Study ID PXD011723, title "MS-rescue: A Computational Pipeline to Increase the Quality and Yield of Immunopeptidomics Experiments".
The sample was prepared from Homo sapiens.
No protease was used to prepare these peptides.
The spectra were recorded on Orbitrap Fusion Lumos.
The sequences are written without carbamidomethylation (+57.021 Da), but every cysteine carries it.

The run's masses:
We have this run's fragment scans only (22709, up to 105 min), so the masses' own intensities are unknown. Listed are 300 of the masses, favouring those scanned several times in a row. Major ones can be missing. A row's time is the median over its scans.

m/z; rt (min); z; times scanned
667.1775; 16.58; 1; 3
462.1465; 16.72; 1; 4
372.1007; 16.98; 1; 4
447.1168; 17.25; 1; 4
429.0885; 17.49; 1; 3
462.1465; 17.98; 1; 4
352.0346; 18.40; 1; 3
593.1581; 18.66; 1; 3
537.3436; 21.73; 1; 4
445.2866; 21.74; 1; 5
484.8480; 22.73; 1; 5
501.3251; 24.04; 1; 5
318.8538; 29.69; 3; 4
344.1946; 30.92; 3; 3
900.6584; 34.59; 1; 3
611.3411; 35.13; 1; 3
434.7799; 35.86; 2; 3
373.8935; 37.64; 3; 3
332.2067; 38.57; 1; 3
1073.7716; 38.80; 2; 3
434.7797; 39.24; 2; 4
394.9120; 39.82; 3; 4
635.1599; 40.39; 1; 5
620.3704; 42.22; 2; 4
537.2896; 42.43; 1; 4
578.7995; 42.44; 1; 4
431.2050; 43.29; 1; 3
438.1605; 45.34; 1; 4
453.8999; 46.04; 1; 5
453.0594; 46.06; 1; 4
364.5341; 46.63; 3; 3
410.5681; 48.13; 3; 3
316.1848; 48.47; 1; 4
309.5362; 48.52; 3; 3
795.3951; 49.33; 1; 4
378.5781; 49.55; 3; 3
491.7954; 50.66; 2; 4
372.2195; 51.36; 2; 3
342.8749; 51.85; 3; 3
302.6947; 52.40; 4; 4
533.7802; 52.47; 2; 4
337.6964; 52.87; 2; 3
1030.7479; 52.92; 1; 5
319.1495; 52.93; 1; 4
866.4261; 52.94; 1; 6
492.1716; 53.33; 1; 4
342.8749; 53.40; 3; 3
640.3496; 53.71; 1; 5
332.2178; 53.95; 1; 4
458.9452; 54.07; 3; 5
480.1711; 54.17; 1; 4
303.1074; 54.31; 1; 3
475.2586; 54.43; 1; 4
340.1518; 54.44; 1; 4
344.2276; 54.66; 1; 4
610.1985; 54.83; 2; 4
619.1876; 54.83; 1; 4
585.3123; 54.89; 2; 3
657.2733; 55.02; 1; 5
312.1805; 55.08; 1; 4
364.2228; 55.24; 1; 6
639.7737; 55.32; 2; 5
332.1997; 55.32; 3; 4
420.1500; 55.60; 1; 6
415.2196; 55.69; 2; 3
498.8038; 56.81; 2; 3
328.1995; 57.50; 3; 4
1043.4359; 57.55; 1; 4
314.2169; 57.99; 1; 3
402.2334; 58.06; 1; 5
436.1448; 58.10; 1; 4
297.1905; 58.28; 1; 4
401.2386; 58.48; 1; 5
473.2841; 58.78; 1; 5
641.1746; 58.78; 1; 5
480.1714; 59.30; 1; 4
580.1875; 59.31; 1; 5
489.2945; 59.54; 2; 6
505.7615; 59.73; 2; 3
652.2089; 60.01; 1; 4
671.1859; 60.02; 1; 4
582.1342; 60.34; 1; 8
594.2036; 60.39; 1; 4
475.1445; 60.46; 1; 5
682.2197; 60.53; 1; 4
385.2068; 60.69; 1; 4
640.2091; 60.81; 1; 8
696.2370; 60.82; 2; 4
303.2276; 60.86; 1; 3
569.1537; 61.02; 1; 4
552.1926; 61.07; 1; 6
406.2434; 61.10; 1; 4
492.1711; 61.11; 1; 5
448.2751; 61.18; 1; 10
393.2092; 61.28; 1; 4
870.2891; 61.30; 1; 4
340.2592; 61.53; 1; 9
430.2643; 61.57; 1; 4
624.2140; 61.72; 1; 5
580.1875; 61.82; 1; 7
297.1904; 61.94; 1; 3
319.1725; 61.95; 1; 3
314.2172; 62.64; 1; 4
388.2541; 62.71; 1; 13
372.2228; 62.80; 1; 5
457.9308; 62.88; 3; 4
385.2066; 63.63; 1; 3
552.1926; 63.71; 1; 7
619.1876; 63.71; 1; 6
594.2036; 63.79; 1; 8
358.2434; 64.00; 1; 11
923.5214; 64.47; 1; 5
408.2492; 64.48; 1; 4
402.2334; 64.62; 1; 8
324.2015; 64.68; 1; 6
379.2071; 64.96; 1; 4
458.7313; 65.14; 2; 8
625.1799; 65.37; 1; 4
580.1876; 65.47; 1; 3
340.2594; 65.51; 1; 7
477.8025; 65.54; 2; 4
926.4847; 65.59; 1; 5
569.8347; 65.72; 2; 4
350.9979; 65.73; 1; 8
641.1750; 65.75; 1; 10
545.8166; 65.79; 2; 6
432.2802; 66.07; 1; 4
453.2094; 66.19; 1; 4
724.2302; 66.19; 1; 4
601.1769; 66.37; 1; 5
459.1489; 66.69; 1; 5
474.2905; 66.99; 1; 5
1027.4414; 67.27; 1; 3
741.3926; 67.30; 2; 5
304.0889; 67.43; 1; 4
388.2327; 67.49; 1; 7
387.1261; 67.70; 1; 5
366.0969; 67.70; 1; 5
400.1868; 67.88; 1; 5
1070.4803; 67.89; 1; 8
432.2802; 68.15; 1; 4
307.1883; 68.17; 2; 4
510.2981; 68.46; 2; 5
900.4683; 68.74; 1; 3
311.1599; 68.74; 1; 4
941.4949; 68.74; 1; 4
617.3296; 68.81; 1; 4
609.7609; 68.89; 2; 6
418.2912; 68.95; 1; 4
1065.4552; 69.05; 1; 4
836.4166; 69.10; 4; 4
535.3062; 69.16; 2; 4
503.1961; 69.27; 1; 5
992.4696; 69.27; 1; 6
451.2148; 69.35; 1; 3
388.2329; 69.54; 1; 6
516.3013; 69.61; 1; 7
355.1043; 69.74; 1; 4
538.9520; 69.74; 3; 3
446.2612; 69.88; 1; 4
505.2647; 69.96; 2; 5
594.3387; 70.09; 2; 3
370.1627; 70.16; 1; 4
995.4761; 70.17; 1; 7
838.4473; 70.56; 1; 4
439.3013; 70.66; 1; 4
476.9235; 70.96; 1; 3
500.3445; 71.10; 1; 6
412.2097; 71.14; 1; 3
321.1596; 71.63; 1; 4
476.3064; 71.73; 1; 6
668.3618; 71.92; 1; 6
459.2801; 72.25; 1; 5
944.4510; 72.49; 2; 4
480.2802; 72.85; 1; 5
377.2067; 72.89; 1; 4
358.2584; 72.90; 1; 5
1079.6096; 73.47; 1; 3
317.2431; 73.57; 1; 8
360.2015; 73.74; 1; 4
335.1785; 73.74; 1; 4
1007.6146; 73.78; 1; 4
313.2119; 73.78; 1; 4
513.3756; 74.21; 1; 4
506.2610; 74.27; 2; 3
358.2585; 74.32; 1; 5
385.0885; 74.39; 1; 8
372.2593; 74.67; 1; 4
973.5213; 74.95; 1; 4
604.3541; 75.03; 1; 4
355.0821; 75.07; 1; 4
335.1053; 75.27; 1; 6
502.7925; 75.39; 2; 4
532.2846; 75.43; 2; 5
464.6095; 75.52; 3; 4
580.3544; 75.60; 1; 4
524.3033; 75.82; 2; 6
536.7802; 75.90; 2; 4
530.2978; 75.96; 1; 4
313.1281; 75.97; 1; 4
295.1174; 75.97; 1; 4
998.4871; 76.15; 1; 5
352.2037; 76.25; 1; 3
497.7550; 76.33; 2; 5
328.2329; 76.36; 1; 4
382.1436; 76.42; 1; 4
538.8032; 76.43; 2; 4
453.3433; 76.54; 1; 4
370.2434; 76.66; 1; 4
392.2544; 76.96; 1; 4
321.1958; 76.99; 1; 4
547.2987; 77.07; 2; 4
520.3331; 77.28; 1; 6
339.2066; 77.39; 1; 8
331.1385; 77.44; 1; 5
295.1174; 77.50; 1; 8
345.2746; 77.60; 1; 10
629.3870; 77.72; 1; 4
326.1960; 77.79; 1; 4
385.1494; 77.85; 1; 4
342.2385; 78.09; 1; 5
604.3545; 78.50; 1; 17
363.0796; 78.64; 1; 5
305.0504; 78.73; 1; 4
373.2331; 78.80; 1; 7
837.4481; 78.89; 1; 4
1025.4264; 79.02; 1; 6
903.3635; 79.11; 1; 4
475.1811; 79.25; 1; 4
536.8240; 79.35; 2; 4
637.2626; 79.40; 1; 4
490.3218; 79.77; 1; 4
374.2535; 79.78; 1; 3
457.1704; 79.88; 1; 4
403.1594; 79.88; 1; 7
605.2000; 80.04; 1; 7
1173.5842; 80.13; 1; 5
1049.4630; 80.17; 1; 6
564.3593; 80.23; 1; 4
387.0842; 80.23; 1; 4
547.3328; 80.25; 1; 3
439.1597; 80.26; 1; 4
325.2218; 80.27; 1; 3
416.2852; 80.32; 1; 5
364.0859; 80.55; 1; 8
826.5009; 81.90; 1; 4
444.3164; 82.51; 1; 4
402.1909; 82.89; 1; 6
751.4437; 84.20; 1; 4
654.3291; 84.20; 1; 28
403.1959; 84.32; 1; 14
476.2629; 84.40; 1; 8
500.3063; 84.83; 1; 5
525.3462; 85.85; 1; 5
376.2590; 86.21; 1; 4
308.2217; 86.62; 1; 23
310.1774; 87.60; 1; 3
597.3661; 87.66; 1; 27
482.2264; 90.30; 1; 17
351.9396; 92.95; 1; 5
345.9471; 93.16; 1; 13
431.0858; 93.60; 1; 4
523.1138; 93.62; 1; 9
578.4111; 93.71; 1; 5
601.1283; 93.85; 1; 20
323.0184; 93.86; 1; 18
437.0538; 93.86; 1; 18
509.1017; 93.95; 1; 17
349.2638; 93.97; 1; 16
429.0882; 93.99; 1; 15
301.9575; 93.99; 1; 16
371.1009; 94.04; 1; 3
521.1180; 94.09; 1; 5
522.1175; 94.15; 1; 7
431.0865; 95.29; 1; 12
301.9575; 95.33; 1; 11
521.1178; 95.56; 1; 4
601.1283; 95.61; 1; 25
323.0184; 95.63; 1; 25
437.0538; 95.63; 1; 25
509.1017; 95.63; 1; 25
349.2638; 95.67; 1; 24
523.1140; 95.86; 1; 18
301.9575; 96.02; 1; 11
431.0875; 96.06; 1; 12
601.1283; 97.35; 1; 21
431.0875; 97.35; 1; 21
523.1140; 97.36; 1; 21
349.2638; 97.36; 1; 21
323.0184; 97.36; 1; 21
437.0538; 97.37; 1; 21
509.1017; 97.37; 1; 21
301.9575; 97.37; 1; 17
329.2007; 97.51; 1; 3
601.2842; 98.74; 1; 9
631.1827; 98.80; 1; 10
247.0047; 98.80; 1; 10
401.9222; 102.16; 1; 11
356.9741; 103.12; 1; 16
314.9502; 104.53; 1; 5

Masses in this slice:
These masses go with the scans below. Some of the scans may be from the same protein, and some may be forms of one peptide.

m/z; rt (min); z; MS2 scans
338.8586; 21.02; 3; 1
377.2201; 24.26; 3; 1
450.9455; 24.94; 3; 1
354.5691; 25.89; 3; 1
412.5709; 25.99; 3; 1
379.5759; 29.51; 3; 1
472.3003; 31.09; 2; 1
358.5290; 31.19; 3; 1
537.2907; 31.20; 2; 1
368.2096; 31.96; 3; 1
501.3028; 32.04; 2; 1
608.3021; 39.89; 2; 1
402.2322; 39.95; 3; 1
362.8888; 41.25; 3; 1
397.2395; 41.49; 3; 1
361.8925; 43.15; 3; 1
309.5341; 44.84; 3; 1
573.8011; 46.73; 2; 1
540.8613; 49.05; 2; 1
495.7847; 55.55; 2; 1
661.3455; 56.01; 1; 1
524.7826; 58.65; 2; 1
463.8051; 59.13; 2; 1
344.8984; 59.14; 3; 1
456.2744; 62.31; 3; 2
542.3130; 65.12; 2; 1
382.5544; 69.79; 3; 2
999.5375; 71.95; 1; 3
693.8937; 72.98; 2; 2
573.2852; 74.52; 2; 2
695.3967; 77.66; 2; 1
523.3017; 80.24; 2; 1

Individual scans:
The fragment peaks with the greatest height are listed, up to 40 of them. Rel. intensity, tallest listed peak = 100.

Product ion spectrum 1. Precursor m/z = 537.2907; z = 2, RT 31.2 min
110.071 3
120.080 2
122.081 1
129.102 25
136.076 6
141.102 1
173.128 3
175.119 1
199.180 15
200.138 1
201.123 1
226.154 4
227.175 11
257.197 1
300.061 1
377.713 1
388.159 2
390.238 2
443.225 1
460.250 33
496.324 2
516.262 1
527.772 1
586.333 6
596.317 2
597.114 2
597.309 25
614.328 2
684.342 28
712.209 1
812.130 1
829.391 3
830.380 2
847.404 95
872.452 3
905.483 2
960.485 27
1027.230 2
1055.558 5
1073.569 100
Assignments:
immonium H: 110.071
immonium Y: 136.076
y1: 175.119
a2: 199.180
b2: 227.175
internal YSH: 388.159
b3: 390.238
y4-NH3: 443.225
y4: 460.250
a5: 586.333
b5-H2O: 596.317
y5: 597.309
b5: 614.328
y6: 684.342
y7-H2O: 829.391
y7-NH3: 830.380
y7: 847.404
y8: 960.485
precursor: 1073.569
Proposed peptides:
#1 LLYSHPTSR [almost certain, 99%]

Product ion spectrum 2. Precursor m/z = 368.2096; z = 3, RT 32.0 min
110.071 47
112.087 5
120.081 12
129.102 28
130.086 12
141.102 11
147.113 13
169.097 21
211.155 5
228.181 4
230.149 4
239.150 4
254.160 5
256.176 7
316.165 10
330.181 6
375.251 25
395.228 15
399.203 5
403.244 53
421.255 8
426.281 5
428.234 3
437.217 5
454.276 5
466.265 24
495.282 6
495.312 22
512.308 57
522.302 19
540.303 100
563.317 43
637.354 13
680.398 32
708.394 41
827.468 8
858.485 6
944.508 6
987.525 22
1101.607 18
Assignments:
immonium H: 110.071
immonium R-NH3: 112.087
b2-NH3++: 120.081
y1-H2O: 129.102
y1-NH3: 130.086
internal PA-CO: 141.102
y1: 147.113
internal PA: 169.097
a2: 228.181
y2-H2O: 230.149
b2-NH3: 239.150
b2: 256.176
internal PAF: 316.165
a3: 375.251
y3: 395.228
b3: 403.244
b7++: 428.234
y4: 466.265
a4: 512.308
b4: 540.303
y5: 563.317
b5: 637.354
a6: 680.398
b6: 708.394
Proposed peptides:
#1 RVFHPAFTK [almost certain, 99%]

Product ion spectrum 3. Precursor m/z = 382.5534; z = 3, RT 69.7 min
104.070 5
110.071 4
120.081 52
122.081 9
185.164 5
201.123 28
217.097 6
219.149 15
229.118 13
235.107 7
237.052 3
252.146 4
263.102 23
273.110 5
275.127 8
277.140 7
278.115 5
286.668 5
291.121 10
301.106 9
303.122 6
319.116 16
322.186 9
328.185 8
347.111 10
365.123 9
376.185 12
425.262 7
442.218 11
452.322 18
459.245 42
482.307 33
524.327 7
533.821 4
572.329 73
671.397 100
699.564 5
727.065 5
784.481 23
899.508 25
Assignments:
immonium H: 110.071
immonium F: 120.081
internal DI-CO: 201.123
a2: 219.149
internal DI: 229.118
internal FD-CO: 235.107
internal FD: 263.102
y4++: 286.668
y2: 322.186
internal DIV: 328.185
internal FDI: 376.185
y3-NH3: 442.218
y3: 459.245
y4: 572.329
y5: 671.397
y6: 784.481
y7: 899.508
Proposed peptides:
#1 VFDIVIHRF [almost certain, 99%]

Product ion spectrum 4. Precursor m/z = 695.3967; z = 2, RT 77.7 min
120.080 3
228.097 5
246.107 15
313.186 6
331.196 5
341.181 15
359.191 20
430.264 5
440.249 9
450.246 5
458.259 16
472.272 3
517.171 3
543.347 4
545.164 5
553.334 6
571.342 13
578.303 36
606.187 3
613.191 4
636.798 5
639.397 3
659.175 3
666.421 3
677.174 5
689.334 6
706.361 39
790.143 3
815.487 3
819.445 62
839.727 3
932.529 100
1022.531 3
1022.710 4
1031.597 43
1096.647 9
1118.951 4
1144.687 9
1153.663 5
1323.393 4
Assignments:
immonium F: 120.080
b3-H2O: 228.097
b3: 246.107
a4: 331.196
b4-H2O: 341.181
b4: 359.191
a5: 430.264
b5-H2O: 440.249
y4: 450.246
b5: 458.259
a6: 543.347
b6-H2O: 553.334
b6: 571.342
y6: 578.303
b7-H2O: 666.421
y7-NH3: 689.334
y7: 706.361
y8: 819.445
y9: 932.529
y10: 1031.597
b11: 1096.647
y11: 1144.687
b12: 1153.663
Proposed peptides:
#1 SGTLVLLQGARGFA [almost certain, 99%]

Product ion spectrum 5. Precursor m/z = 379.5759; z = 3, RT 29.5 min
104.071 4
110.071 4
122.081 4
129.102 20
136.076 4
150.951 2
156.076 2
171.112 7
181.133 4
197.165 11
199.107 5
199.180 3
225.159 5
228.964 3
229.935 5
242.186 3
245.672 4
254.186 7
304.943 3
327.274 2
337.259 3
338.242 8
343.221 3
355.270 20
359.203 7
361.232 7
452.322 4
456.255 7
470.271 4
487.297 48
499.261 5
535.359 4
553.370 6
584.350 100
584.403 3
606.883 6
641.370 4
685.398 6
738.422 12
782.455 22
Assignments:
y1-H2O: 129.102
internal PT-CO: 171.112
internal PT: 199.107
b2-NH3: 225.159
b2: 242.186
a3: 327.274
b3-H2O: 337.259
b3-NH3: 338.242
b3: 355.270
b4: 452.322
y4-NH3: 470.271
y4: 487.297
b5-H2O: 535.359
b5: 553.370
y5: 584.350
y6: 685.398
y7: 782.455
Proposed peptides:
#1 KIIPTPPRSK [almost certain, 99%]

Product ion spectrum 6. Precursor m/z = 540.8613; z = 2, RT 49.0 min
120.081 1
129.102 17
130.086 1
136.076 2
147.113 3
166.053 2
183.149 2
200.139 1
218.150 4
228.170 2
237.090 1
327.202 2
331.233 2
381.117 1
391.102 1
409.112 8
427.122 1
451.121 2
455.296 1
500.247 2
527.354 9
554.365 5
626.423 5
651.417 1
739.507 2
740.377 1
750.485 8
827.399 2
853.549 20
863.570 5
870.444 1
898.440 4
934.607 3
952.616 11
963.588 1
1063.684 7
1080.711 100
Assignments:
y1-H2O: 129.102
y1-NH3: 130.086
y1: 147.113
y2-H2O: 200.139
y2: 218.150
b2: 228.170
internal VNI: 327.202
y3: 331.233
b4: 455.296
y5: 527.354
b5: 554.365
y6: 626.423
b6: 651.417
y7: 739.507
b7: 750.485
y8: 853.549
b8: 863.570
b9: 934.607
y9: 952.616
precursor: 1080.711
Proposed peptides:
#1 KVNIVPVIAK [almost certain, 99%]

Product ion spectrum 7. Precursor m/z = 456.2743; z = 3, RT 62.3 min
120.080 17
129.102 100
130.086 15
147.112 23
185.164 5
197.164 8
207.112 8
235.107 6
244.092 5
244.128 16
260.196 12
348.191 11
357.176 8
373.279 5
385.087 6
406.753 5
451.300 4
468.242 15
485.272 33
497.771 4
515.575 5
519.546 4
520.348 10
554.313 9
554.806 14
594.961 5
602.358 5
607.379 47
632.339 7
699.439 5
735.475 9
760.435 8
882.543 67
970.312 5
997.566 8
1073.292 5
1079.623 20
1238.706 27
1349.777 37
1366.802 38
Assignments:
immonium F: 120.080
y1-H2O: 129.102
y1-NH3: 130.086
y1: 147.112
internal SF-CO: 207.112
internal SF: 235.107
internal QD: 244.092
y2: 260.196
internal SFL: 348.191
internal LQD: 357.176
y3: 373.279
b4-NH3: 468.242
b4: 485.272
b8++: 497.771
y4: 520.348
b9++: 554.313
y9-NH3++: 554.806
y5: 607.379
b5: 632.339
y6: 735.475
b6: 760.435
y7: 882.543
y8: 997.566
y10: 1238.706
precursor: 1366.802
Proposed peptides:
#1 KLQDFKSFLLK [almost certain, 99%]

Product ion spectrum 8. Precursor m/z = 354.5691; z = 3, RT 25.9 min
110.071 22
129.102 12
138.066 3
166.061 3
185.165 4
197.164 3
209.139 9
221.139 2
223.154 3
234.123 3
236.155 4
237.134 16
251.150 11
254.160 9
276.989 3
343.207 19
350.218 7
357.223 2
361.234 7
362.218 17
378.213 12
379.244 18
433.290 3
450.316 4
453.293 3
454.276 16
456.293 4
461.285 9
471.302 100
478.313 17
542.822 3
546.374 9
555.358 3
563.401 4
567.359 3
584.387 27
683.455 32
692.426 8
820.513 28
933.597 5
Assignments:
immonium H: 110.071
y1-H2O: 129.102
internal HV-CO: 209.139
internal LH-CO: 223.154
y4++: 236.155
internal HV: 237.134
internal LH: 251.150
internal PR: 254.160
internal LHV: 350.218
y3-NH3: 357.223
b3-H2O: 361.234
b3-NH3: 362.218
b3: 379.244
a4: 450.316
y4-H2O: 453.293
y4-NH3: 454.276
b4-NH3: 461.285
y4: 471.302
b4: 478.313
y5-NH3: 567.359
y5: 584.387
y6: 683.455
y7: 820.513
y8: 933.597
Proposed peptides:
#1 KLHVIPRAK [almost certain, 99%]

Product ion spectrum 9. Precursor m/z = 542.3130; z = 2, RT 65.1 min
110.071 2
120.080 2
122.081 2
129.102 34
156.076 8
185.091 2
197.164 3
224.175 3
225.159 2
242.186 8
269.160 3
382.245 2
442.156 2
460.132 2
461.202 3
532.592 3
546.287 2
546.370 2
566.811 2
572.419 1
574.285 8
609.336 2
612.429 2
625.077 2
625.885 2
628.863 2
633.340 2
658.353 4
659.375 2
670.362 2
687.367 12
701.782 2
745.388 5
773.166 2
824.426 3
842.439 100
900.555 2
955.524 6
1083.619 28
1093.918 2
Assignments:
immonium H: 110.071
immonium F: 120.080
y1: 156.076
internal PS: 185.091
b2-H2O: 224.175
b2-NH3: 225.159
b2: 242.186
y2: 269.160
y3: 382.245
internal PSFE: 461.202
internal PSFEL: 574.285
y5: 658.353
internal PSFELL: 687.367
y6: 745.388
y7-H2O: 824.426
y7: 842.439
y8: 955.524
precursor: 1083.619
Proposed peptides:
#1 KLPSFELLH [almost certain, 99%]

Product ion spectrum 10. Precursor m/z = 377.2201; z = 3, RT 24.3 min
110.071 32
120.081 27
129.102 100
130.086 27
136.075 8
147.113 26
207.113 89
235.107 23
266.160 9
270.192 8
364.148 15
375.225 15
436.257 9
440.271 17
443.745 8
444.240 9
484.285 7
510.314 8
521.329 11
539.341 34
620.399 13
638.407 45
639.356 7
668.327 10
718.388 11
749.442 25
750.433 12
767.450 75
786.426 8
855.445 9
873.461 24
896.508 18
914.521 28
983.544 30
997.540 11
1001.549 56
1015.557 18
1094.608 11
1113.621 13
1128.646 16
Assignments:
immonium H: 110.071
immonium F: 120.081
y1-H2O: 129.102
y1-NH3: 130.086
y1: 147.113
internal SF-CO: 207.113
internal SF: 235.107
y2-H2O: 266.160
internal SFE: 364.148
y6-H2O++: 375.225
y3: 440.271
internal EVVR: 484.285
y4-H2O: 521.329
y4: 539.341
y5: 638.407
y6-H2O: 749.442
y6-NH3: 750.433
y6: 767.450
y7-H2O: 896.508
y7: 914.521
b8: 983.544
y8: 1001.549
Proposed peptides:
#1 KSFEVVRHK [almost certain, 99%]

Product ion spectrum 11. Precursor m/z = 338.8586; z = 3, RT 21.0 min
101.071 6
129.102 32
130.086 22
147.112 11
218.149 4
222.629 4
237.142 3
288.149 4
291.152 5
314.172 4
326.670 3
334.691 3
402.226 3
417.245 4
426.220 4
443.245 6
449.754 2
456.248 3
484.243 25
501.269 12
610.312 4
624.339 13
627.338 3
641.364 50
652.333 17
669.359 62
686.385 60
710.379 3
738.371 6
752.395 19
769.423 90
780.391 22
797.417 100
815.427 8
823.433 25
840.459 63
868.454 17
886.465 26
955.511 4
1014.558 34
Assignments:
immonium Q: 101.071
y1-H2O: 129.102
y1-NH3: 130.086
y1: 147.112
y2: 218.149
b3++: 222.629
b2: 288.149
b5-NH3++: 291.152
b6-NH3++: 326.670
y4: 417.245
b8-NH3++: 426.220
b4-NH3: 484.243
b4: 501.269
a6: 641.364
b6-NH3: 652.333
b6: 669.359
a7: 769.423
b7-NH3: 780.391
b7: 797.417
a8: 840.459
b8: 868.454
precursor: 1014.558
Proposed peptides:
#1 RMRGPAQAK [almost certain, 99%]

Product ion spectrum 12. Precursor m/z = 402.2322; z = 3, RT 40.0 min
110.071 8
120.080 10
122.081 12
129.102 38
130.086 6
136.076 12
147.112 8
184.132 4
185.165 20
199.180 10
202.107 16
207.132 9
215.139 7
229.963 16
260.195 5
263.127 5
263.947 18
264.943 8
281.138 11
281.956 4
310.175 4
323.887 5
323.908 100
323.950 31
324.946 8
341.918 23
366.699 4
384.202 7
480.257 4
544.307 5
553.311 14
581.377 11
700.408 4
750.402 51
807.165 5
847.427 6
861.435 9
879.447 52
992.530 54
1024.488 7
Assignments:
immonium H: 110.071
immonium F: 120.080
y1-H2O: 129.102
y1-NH3: 130.086
immonium Y: 136.076
y1: 147.112
a2: 185.165
y2: 310.175
y8-H2O++: 544.307
y8++: 553.311
y5: 750.402
y6-H2O: 861.435
y6: 879.447
y7: 992.530
Proposed peptides:
#1 VLLEHRFYK [almost certain, 99%]

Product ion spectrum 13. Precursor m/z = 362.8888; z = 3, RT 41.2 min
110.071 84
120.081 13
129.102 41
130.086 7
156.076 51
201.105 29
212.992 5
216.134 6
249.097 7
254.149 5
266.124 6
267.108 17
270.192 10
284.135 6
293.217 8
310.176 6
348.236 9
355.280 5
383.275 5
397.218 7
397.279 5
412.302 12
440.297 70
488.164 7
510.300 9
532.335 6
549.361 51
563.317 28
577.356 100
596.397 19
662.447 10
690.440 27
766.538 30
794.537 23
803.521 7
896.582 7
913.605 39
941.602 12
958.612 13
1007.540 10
Assignments:
immonium H: 110.071
y1: 156.076
y2-H2O: 266.124
y2-NH3: 267.108
b2: 270.192
y2: 284.135
a3: 355.280
b3: 383.275
y3: 397.218
a4: 412.302
b4: 440.297
y4: 510.300
a5: 549.361
b5: 577.356
a6: 662.447
b6: 690.440
b7: 803.521
Proposed peptides:
#1 RLLGHLLQH [almost certain, 99%]

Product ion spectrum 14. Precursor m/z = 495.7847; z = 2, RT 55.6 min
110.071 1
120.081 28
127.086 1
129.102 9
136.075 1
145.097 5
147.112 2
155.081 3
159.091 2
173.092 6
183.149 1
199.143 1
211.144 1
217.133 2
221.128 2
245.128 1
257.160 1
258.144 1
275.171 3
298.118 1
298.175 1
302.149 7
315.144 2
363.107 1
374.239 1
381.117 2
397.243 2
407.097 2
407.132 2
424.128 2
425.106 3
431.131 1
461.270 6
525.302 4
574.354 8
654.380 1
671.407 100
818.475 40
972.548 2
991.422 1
Assignments:
immonium F: 120.081
y1-H2O: 129.102
a2: 145.097
y1: 147.112
b2-H2O: 155.081
b2: 173.092
internal PL-CO: 183.149
internal PL: 211.144
internal FP-CO: 217.133
internal FP: 245.128
y2-H2O: 257.160
y2-NH3: 258.144
y2: 275.171
internal PLS: 298.175
b3-H2O: 302.149
y3: 374.239
internal PLSV: 397.243
y4: 461.270
internal PLSVQ: 525.302
y5: 574.354
y6-NH3: 654.380
y6: 671.407
y7: 818.475
Proposed peptides:
#1 ATFPLSVQK [almost certain, 99%]

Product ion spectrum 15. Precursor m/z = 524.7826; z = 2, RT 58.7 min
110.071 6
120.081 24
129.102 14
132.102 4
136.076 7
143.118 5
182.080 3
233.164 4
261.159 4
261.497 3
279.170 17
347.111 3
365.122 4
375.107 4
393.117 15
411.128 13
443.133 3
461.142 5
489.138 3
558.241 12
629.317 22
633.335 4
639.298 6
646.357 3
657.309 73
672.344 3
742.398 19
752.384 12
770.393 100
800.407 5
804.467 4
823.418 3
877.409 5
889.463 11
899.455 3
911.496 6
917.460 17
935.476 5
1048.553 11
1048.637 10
Assignments:
immonium H: 110.071
immonium F: 120.081
y1: 132.102
y2-H2O: 261.159
y2: 279.170
b5: 558.241
a6: 629.317
internal PEHGVL: 633.335
b6-H2O: 639.298
b6: 657.309
a7: 742.398
b7-H2O: 752.384
b7: 770.393
a8: 889.463
b8-H2O: 899.455
y8: 911.496
b8: 917.460
precursor: 1048.553
Proposed peptides:
#1 HPEHGVLFL [almost certain, 98%]

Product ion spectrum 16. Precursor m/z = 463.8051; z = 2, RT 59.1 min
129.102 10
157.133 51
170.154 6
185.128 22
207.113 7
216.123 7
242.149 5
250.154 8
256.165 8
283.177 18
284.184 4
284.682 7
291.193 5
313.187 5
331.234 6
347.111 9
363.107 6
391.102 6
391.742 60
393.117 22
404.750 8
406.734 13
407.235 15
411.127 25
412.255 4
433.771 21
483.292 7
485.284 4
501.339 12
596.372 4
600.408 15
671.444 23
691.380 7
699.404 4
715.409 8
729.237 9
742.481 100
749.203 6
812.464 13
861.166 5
Assignments:
y1-H2O: 129.102
a2: 157.133
b2: 185.128
internal AAV: 242.149
b3: 256.165
internal AAVA: 313.187
y3: 331.234
y5: 501.339
b7: 596.372
y6: 600.408
y7: 671.444
y8: 742.481
Proposed peptides:
#1 AIAAVAVALK [almost certain, 99%]

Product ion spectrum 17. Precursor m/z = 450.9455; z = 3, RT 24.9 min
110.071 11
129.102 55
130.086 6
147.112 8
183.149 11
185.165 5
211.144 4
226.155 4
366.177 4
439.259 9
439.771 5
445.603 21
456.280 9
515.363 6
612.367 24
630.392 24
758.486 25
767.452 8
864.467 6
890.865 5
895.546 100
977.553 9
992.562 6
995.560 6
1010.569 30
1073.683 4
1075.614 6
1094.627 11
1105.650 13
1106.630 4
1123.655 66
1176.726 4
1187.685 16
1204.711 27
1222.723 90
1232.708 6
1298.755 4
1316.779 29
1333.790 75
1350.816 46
Assignments:
immonium H: 110.071
y1-H2O: 129.102
y1-NH3: 130.086
y1: 147.112
b2-NH3: 211.144
internal LDH: 366.177
b4-NH3: 439.259
b4: 456.280
y4: 515.363
y5: 630.392
y6: 758.486
y7: 895.546
b8: 992.562
y8: 1010.569
y9-H2O: 1105.650
y9-NH3: 1106.630
y9: 1123.655
a10: 1176.726
b10-NH3: 1187.685
b10: 1204.711
y10: 1222.723
precursor: 1350.816
Proposed peptides:
#1 KVLDHKDRVLK [almost certain, 99%]

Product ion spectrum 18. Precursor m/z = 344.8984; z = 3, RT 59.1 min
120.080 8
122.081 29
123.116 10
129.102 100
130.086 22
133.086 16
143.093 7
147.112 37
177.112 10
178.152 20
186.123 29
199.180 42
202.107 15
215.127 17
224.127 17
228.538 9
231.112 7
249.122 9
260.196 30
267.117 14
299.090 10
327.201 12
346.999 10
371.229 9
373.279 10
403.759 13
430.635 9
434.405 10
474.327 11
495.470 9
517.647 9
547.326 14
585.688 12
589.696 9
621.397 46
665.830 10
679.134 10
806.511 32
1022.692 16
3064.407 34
Assignments:
immonium F: 120.080
y1-H2O: 129.102
y1-NH3: 130.086
y1: 147.112
a2: 199.180
y2: 260.196
y3: 373.279
y7++: 403.759
y4: 474.327
y5: 621.397
y7: 806.511
Proposed peptides:
#1 LIGKFTLLK [almost certain, 99%]

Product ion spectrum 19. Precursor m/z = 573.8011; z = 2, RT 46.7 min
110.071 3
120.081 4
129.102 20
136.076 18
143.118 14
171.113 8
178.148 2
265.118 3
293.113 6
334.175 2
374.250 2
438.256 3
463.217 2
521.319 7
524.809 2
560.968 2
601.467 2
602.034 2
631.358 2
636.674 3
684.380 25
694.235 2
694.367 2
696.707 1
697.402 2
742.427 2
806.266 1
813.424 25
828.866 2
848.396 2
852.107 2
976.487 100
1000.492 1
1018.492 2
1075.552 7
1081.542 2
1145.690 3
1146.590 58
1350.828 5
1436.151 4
Assignments:
immonium F: 120.081
y1-H2O: 129.102
immonium Y: 136.076
a2: 143.118
b2: 171.113
internal YE-CO: 265.118
internal YE: 293.113
b3: 334.175
y3: 374.250
b4: 463.217
y4: 521.319
y5: 684.380
y6: 813.424
y7: 976.487
b8: 1000.492
y8: 1075.552
precursor: 1146.590
Proposed peptides:
#1 AVYEYFRAK [almost certain, 99%]

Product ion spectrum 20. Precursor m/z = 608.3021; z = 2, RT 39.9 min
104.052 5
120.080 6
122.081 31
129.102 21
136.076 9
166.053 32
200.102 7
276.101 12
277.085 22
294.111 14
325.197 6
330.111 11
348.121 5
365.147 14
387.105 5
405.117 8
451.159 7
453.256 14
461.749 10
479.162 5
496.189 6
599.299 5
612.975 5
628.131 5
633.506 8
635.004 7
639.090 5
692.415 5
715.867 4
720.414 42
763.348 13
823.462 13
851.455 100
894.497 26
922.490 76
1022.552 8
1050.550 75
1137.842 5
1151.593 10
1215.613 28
Assignments:
immonium M: 104.052
y1: 166.053
internal AQ: 200.102
y2-H2O: 276.101
y2-NH3: 277.085
y2: 294.111
b3: 325.197
y3-NH3: 348.121
y3: 365.147
b4: 453.256
b9++: 461.749
y4-NH3: 479.162
y4: 496.189
precursor-H2O++: 599.299
a7: 692.415
b7: 720.414
y7: 763.348
a8: 823.462
b8: 851.455
a9: 894.497
b9: 922.490
a10: 1022.552
b10: 1050.550
Proposed peptides:
#1 APRQPGLMAQM[Oxidation] [almost certain, 99%]

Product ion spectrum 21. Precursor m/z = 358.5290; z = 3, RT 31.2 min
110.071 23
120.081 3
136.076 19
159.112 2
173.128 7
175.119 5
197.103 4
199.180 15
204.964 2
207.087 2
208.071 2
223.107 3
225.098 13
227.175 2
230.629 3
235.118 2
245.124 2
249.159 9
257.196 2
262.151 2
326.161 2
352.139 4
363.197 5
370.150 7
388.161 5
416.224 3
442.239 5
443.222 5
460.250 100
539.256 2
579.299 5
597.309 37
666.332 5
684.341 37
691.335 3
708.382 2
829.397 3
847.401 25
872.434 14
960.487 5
The same neutral mass as scan 1, at another charge and at about the same time. The peaks in common include that scan's b2, y1, y4, y5, y6, y7 and y8.
Assignments:
immonium H: 110.071
immonium Y: 136.076
y1: 175.119
internal SH-CO: 197.103
a2: 199.180
internal SH-H2O: 207.087
internal SH: 225.098
b2: 227.175
y4++: 230.629
internal HP: 235.118
y2-NH3: 245.124
y2: 262.151
y3: 363.197
internal YSH-H2O: 370.150
internal YSH: 388.161
y4-H2O: 442.239
y4-NH3: 443.222
y4: 460.250
y5-H2O: 579.299
y5: 597.309
y6-H2O: 666.332
y6: 684.341
y7-H2O: 829.397
y7: 847.401
y8: 960.487
Proposed peptides:
#1 LLYSHPTSR [almost certain, 99%]

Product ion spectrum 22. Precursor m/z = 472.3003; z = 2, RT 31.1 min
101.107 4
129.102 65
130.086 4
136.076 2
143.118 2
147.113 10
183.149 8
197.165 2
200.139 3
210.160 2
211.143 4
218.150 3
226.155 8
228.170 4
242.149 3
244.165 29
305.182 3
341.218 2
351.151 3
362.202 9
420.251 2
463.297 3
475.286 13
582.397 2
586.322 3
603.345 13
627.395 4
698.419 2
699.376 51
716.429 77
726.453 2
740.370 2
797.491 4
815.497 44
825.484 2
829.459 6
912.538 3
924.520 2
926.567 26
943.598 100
Assignments:
a1: 101.107
y1-H2O: 129.102
y1-NH3: 130.086
y1: 147.113
y2-H2O: 200.139
b2-H2O: 210.160
b2-NH3: 211.143
y2: 218.150
b4-H2O++: 226.155
b2: 228.170
internal LQ: 242.149
y3: 305.182
internal VLQ: 341.218
y4: 362.202
precursor-H2O++: 463.297
y5: 475.286
b5: 582.397
y6-NH3: 586.322
y6: 603.345
y7-H2O: 698.419
y7: 716.429
b7: 726.453
b8: 797.491
y8: 815.497
precursor: 943.598
Proposed peptides:
#1 KVLQIGSAK [almost certain, 99%]

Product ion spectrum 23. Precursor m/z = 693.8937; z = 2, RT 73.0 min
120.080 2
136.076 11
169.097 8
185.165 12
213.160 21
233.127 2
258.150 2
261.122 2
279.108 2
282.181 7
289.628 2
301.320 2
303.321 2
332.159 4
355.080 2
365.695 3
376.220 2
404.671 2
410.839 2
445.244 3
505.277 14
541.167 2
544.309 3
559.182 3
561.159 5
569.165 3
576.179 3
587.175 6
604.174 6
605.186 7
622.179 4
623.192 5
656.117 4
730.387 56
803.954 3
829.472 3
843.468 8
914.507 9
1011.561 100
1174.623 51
Assignments:
immonium F: 120.080
immonium Y: 136.076
internal PA: 169.097
a2: 185.165
b2: 213.160
internal YP-CO: 233.127
internal YP: 261.122
internal PAL: 282.181
internal YPA: 332.159
y6++: 365.695
b3: 376.220
internal IYPA: 445.244
y4: 505.277
b5: 544.309
y6: 730.387
y7: 843.468
y8: 914.507
y9: 1011.561
y10: 1174.623
Proposed peptides:
#1 VIYPALPQPNFK [almost certain, 99%]

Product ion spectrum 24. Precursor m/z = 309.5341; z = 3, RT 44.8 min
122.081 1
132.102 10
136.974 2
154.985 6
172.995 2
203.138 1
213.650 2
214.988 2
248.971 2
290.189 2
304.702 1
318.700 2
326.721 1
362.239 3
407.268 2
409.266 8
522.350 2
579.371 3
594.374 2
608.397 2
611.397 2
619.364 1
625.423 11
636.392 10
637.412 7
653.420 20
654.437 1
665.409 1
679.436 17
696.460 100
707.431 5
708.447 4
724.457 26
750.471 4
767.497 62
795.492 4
Assignments:
y1: 132.102
y2: 203.138
b3++: 213.650
b5-NH3++: 290.189
b6-NH3++: 318.700
b3-NH3: 409.266
b4-NH3: 522.350
b5-NH3: 579.371
a6: 625.423
b6-NH3: 636.392
b6: 653.420
a7: 696.460
b7-NH3: 707.431
b7: 724.457
a8: 767.497
b8: 795.492
Proposed peptides:
#1 RLRLGGAAL [almost certain, 99%]

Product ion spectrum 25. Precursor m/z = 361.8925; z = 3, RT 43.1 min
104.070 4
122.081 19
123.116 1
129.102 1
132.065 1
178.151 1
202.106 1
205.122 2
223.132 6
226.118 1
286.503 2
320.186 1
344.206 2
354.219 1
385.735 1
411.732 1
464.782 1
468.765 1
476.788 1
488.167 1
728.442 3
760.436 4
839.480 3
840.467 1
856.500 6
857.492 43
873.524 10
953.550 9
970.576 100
Assignments: no ion series assigned
Proposed peptides: none found

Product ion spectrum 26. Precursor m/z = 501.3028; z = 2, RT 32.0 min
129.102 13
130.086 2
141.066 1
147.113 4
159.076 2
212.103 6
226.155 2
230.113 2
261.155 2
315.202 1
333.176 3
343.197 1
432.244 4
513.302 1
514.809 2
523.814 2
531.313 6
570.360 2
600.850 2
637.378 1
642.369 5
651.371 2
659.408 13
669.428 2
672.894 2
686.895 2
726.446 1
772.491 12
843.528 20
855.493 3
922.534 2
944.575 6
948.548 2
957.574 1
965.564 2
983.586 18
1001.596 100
Assignments:
y1-H2O: 129.102
y1-NH3: 130.086
b2-H2O: 141.066
y1: 147.113
b2: 159.076
b3-H2O: 212.103
b3: 230.113
a4: 315.202
y3: 333.176
b4: 343.197
y4: 432.244
y5-H2O: 513.302
y5: 531.313
b6: 570.360
y6: 659.408
b7: 669.428
b8: 726.446
y7: 772.491
y8: 843.528
b9: 855.493
y9: 944.575
precursor: 1001.596
Proposed peptides:
#1 GTALKVVGEK [almost certain, 99%]

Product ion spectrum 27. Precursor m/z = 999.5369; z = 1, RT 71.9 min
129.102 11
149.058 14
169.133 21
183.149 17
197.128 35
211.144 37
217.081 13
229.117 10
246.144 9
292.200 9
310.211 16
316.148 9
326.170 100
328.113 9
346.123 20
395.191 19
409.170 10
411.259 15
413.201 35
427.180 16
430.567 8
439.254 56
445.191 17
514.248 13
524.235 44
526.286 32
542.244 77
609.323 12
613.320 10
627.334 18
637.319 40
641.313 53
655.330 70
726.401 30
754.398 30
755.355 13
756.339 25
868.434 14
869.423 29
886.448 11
Assignments:
a2: 183.149
b2: 211.144
y2: 246.144
b3: 310.211
internal VES: 316.148
internal PVE: 326.170
internal ESE-H2O: 328.113
internal ESE: 346.123
a4: 411.259
internal PVES: 413.201
b4: 439.254
internal VESE: 445.191
b5: 526.286
internal PVESE: 542.244
a6: 627.334
b6-H2O: 637.319
internal PVESEV: 641.313
b6: 655.330
a7: 726.401
b7: 754.398
b8: 868.434
y8-NH3: 869.423
y8: 886.448
Proposed peptides:
#1 IPVESEVNL [almost certain, 99%]

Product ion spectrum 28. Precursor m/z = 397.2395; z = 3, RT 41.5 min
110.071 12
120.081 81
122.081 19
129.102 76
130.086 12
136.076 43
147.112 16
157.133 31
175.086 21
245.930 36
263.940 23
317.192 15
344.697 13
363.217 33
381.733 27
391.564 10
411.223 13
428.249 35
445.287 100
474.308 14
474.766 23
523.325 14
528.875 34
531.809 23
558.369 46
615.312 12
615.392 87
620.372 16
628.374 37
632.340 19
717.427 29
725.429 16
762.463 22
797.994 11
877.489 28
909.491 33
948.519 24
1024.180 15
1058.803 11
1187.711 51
Assignments:
immonium F: 120.081
y1-H2O: 129.102
y1-NH3: 130.086
y1: 147.112
y7++: 381.733
precursor-NH3+++: 391.564
b4-NH3: 411.223
b4: 428.249
y4: 445.287
y9++: 474.766
y5: 558.369
b6-NH3: 615.312
y6: 615.392
b6: 632.340
y7: 762.463
y8: 877.489
y9: 948.519
Proposed peptides:
#1 KLADFGLARAK [almost certain, 99%]
Further peaks fit a co-eluting peptide: KVFVPPFKTK (3+, m/z 397.58): b4 474.308, y4 523.325, y5 620.372, y6 717.427

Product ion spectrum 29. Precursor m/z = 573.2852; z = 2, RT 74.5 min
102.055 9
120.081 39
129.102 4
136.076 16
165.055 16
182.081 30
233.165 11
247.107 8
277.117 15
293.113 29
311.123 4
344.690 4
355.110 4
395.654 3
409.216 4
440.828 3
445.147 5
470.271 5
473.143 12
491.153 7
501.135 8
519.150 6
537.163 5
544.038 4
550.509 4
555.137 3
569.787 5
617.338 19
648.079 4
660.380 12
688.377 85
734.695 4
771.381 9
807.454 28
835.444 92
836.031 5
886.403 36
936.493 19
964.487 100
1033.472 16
Assignments:
immonium E: 102.055
immonium F: 120.081
immonium Y: 136.076
y1: 182.081
internal EF: 277.117
y2-H2O: 293.113
y2: 311.123
b6++: 344.690
b7-H2O++: 409.216
b4: 470.271
b5: 617.338
a6: 660.380
b6: 688.377
a7: 807.454
b7: 835.444
a8: 936.493
b8: 964.487
Proposed peptides:
#1 RIAEFAFEY [highly likely, 95%]

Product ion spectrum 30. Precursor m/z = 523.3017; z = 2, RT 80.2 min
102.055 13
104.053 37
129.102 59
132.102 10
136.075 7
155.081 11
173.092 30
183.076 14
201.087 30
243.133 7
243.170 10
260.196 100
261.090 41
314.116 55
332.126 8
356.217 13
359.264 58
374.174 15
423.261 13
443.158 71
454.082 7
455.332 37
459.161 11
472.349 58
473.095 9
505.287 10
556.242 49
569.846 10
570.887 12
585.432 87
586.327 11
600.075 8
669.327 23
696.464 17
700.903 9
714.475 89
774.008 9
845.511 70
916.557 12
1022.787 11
Assignments:
a1: 102.055
immonium M: 104.053
y1: 132.102
a2: 173.092
b2-H2O: 183.076
b2: 201.087
internal EL: 243.133
y2-NH3: 243.170
y2: 260.196
internal ME: 261.090
b3-H2O: 314.116
b3: 332.126
internal ELI: 356.217
y3: 359.264
internal MEL: 374.174
y7++: 423.261
b4-H2O: 443.158
y4: 472.349
b5-H2O: 556.242
y5: 585.432
b6-H2O: 669.327
y6-H2O: 696.464
y6: 714.475
y7: 845.511
y8: 916.557
Proposed peptides:
#1 EAMELIVKL [almost certain, 99%]

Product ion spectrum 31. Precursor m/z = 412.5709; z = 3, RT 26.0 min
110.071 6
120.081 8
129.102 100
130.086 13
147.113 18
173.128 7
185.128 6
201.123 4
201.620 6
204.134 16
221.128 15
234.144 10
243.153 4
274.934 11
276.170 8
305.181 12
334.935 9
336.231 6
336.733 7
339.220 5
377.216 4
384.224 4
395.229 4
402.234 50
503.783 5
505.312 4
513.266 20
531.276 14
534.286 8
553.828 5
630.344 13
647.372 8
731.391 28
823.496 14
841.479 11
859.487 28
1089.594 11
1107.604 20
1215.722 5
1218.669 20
Assignments:
immonium F: 120.081
y1-H2O: 129.102
y1-NH3: 130.086
y1: 147.113
internal TV-CO: 173.128
internal TV: 201.123
y4++: 201.620
y2: 204.134
internal FK: 276.170
y3: 305.181
b3: 377.216
y4-H2O: 384.224
y4: 402.234
y9++: 503.783
b4: 505.312
y5-H2O: 513.266
y5: 531.276
y6: 630.344
y7: 731.391
y8-H2O: 841.479
y8: 859.487
b10: 1089.594
y10: 1107.604
Proposed peptides:
#1 KTFKTVEPTGK [almost certain, 99%]

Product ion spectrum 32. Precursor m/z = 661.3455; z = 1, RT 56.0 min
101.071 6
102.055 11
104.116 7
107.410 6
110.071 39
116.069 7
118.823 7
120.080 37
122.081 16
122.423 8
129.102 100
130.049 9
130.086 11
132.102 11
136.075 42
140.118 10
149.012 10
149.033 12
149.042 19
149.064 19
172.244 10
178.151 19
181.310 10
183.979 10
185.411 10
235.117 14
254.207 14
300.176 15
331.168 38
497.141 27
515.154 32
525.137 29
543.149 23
Assignments:
y5: 331.168
Proposed peptides:
#1 KMAAAGGG-[Amidated] [about even, 60%]

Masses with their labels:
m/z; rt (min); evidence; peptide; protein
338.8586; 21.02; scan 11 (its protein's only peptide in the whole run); RMRGPAQAK; KCT2 (or a close relative) (rests on one peptide)
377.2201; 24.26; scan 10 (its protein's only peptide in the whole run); KSFEVVRHK; CDV3 (rests on one peptide)
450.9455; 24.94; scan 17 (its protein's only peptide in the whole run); KVLDHKDRVLK; SAP130 (rests on one peptide)
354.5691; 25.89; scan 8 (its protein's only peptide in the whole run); KLHVIPRAK; RRP9 (rests on one peptide)
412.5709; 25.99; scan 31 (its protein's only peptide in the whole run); KTFKTVEPTGK; RO60 (rests on one peptide)
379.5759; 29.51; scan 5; KIIPTPPRSK; MBTPS1
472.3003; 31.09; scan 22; KVLQIGSAK; WARS2
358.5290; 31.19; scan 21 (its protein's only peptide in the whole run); LLYSHPTSR; NEU3 (rests on one peptide)
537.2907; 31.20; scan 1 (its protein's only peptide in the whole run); LLYSHPTSR; NEU3 (rests on one peptide)
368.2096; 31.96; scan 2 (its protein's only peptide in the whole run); RVFHPAFTK; GHITM (rests on one peptide)
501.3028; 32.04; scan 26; GTALKVVGEK; CKAP5
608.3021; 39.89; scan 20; APRQPGLMAQM[Oxidation]; CHCHD2 (or a close relative)
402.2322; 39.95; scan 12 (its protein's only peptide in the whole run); VLLEHRFYK; DEF8 (rests on one peptide)
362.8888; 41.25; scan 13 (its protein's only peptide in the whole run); RLLGHLLQH; STK36 (rests on one peptide)
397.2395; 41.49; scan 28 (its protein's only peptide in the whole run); KLADFGLARAK; CDK17 (or a close relative) (rests on one peptide)
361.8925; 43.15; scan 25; unlabelled; -
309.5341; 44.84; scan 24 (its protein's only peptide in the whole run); RLRLGGAAL; PTTG1IP (rests on one peptide)
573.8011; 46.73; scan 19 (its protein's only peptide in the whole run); AVYEYFRAK; GRID1 (rests on one peptide)
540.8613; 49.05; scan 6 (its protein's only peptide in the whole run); KVNIVPVIAK; SEPTIN2 (rests on one peptide)
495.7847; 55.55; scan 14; ATFPLSVQK; DDX6
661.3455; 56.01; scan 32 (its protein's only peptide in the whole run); KMAAAGGG-[Amidated] (uncertain); HNRNPL, if the peptide is right (rests on one peptide)
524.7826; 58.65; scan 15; HPEHGVLFL; VPS35L
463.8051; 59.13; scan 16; AIAAVAVALK; SHMT2
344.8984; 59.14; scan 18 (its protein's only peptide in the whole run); LIGKFTLLK; LRRC57 (rests on one peptide)
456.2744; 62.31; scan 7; KLQDFKSFLLK; SHMT2
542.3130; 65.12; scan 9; KLPSFELLH; DDB1
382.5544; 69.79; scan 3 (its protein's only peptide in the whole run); VFDIVIHRF; MED23 (rests on one peptide)
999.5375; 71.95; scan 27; IPVESEVNL; HELLS
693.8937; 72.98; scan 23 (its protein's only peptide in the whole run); VIYPALPQPNFK; TMLHE (rests on one peptide)
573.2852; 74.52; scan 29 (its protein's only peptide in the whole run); RIAEFAFEY; IDH3A (rests on one peptide)
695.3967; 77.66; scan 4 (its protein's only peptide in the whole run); SGTLVLLQGARGFA; CD14 (rests on one peptide)
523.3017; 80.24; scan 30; EAMELIVKL; RIOK2

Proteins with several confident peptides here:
- Scans 7 and 16: 2 peptides of Serine hydroxymethyltransferase, mitochondrial (SHMT2, P34897). These scans cover residues 331-340 and 464-474 of its 504 residues.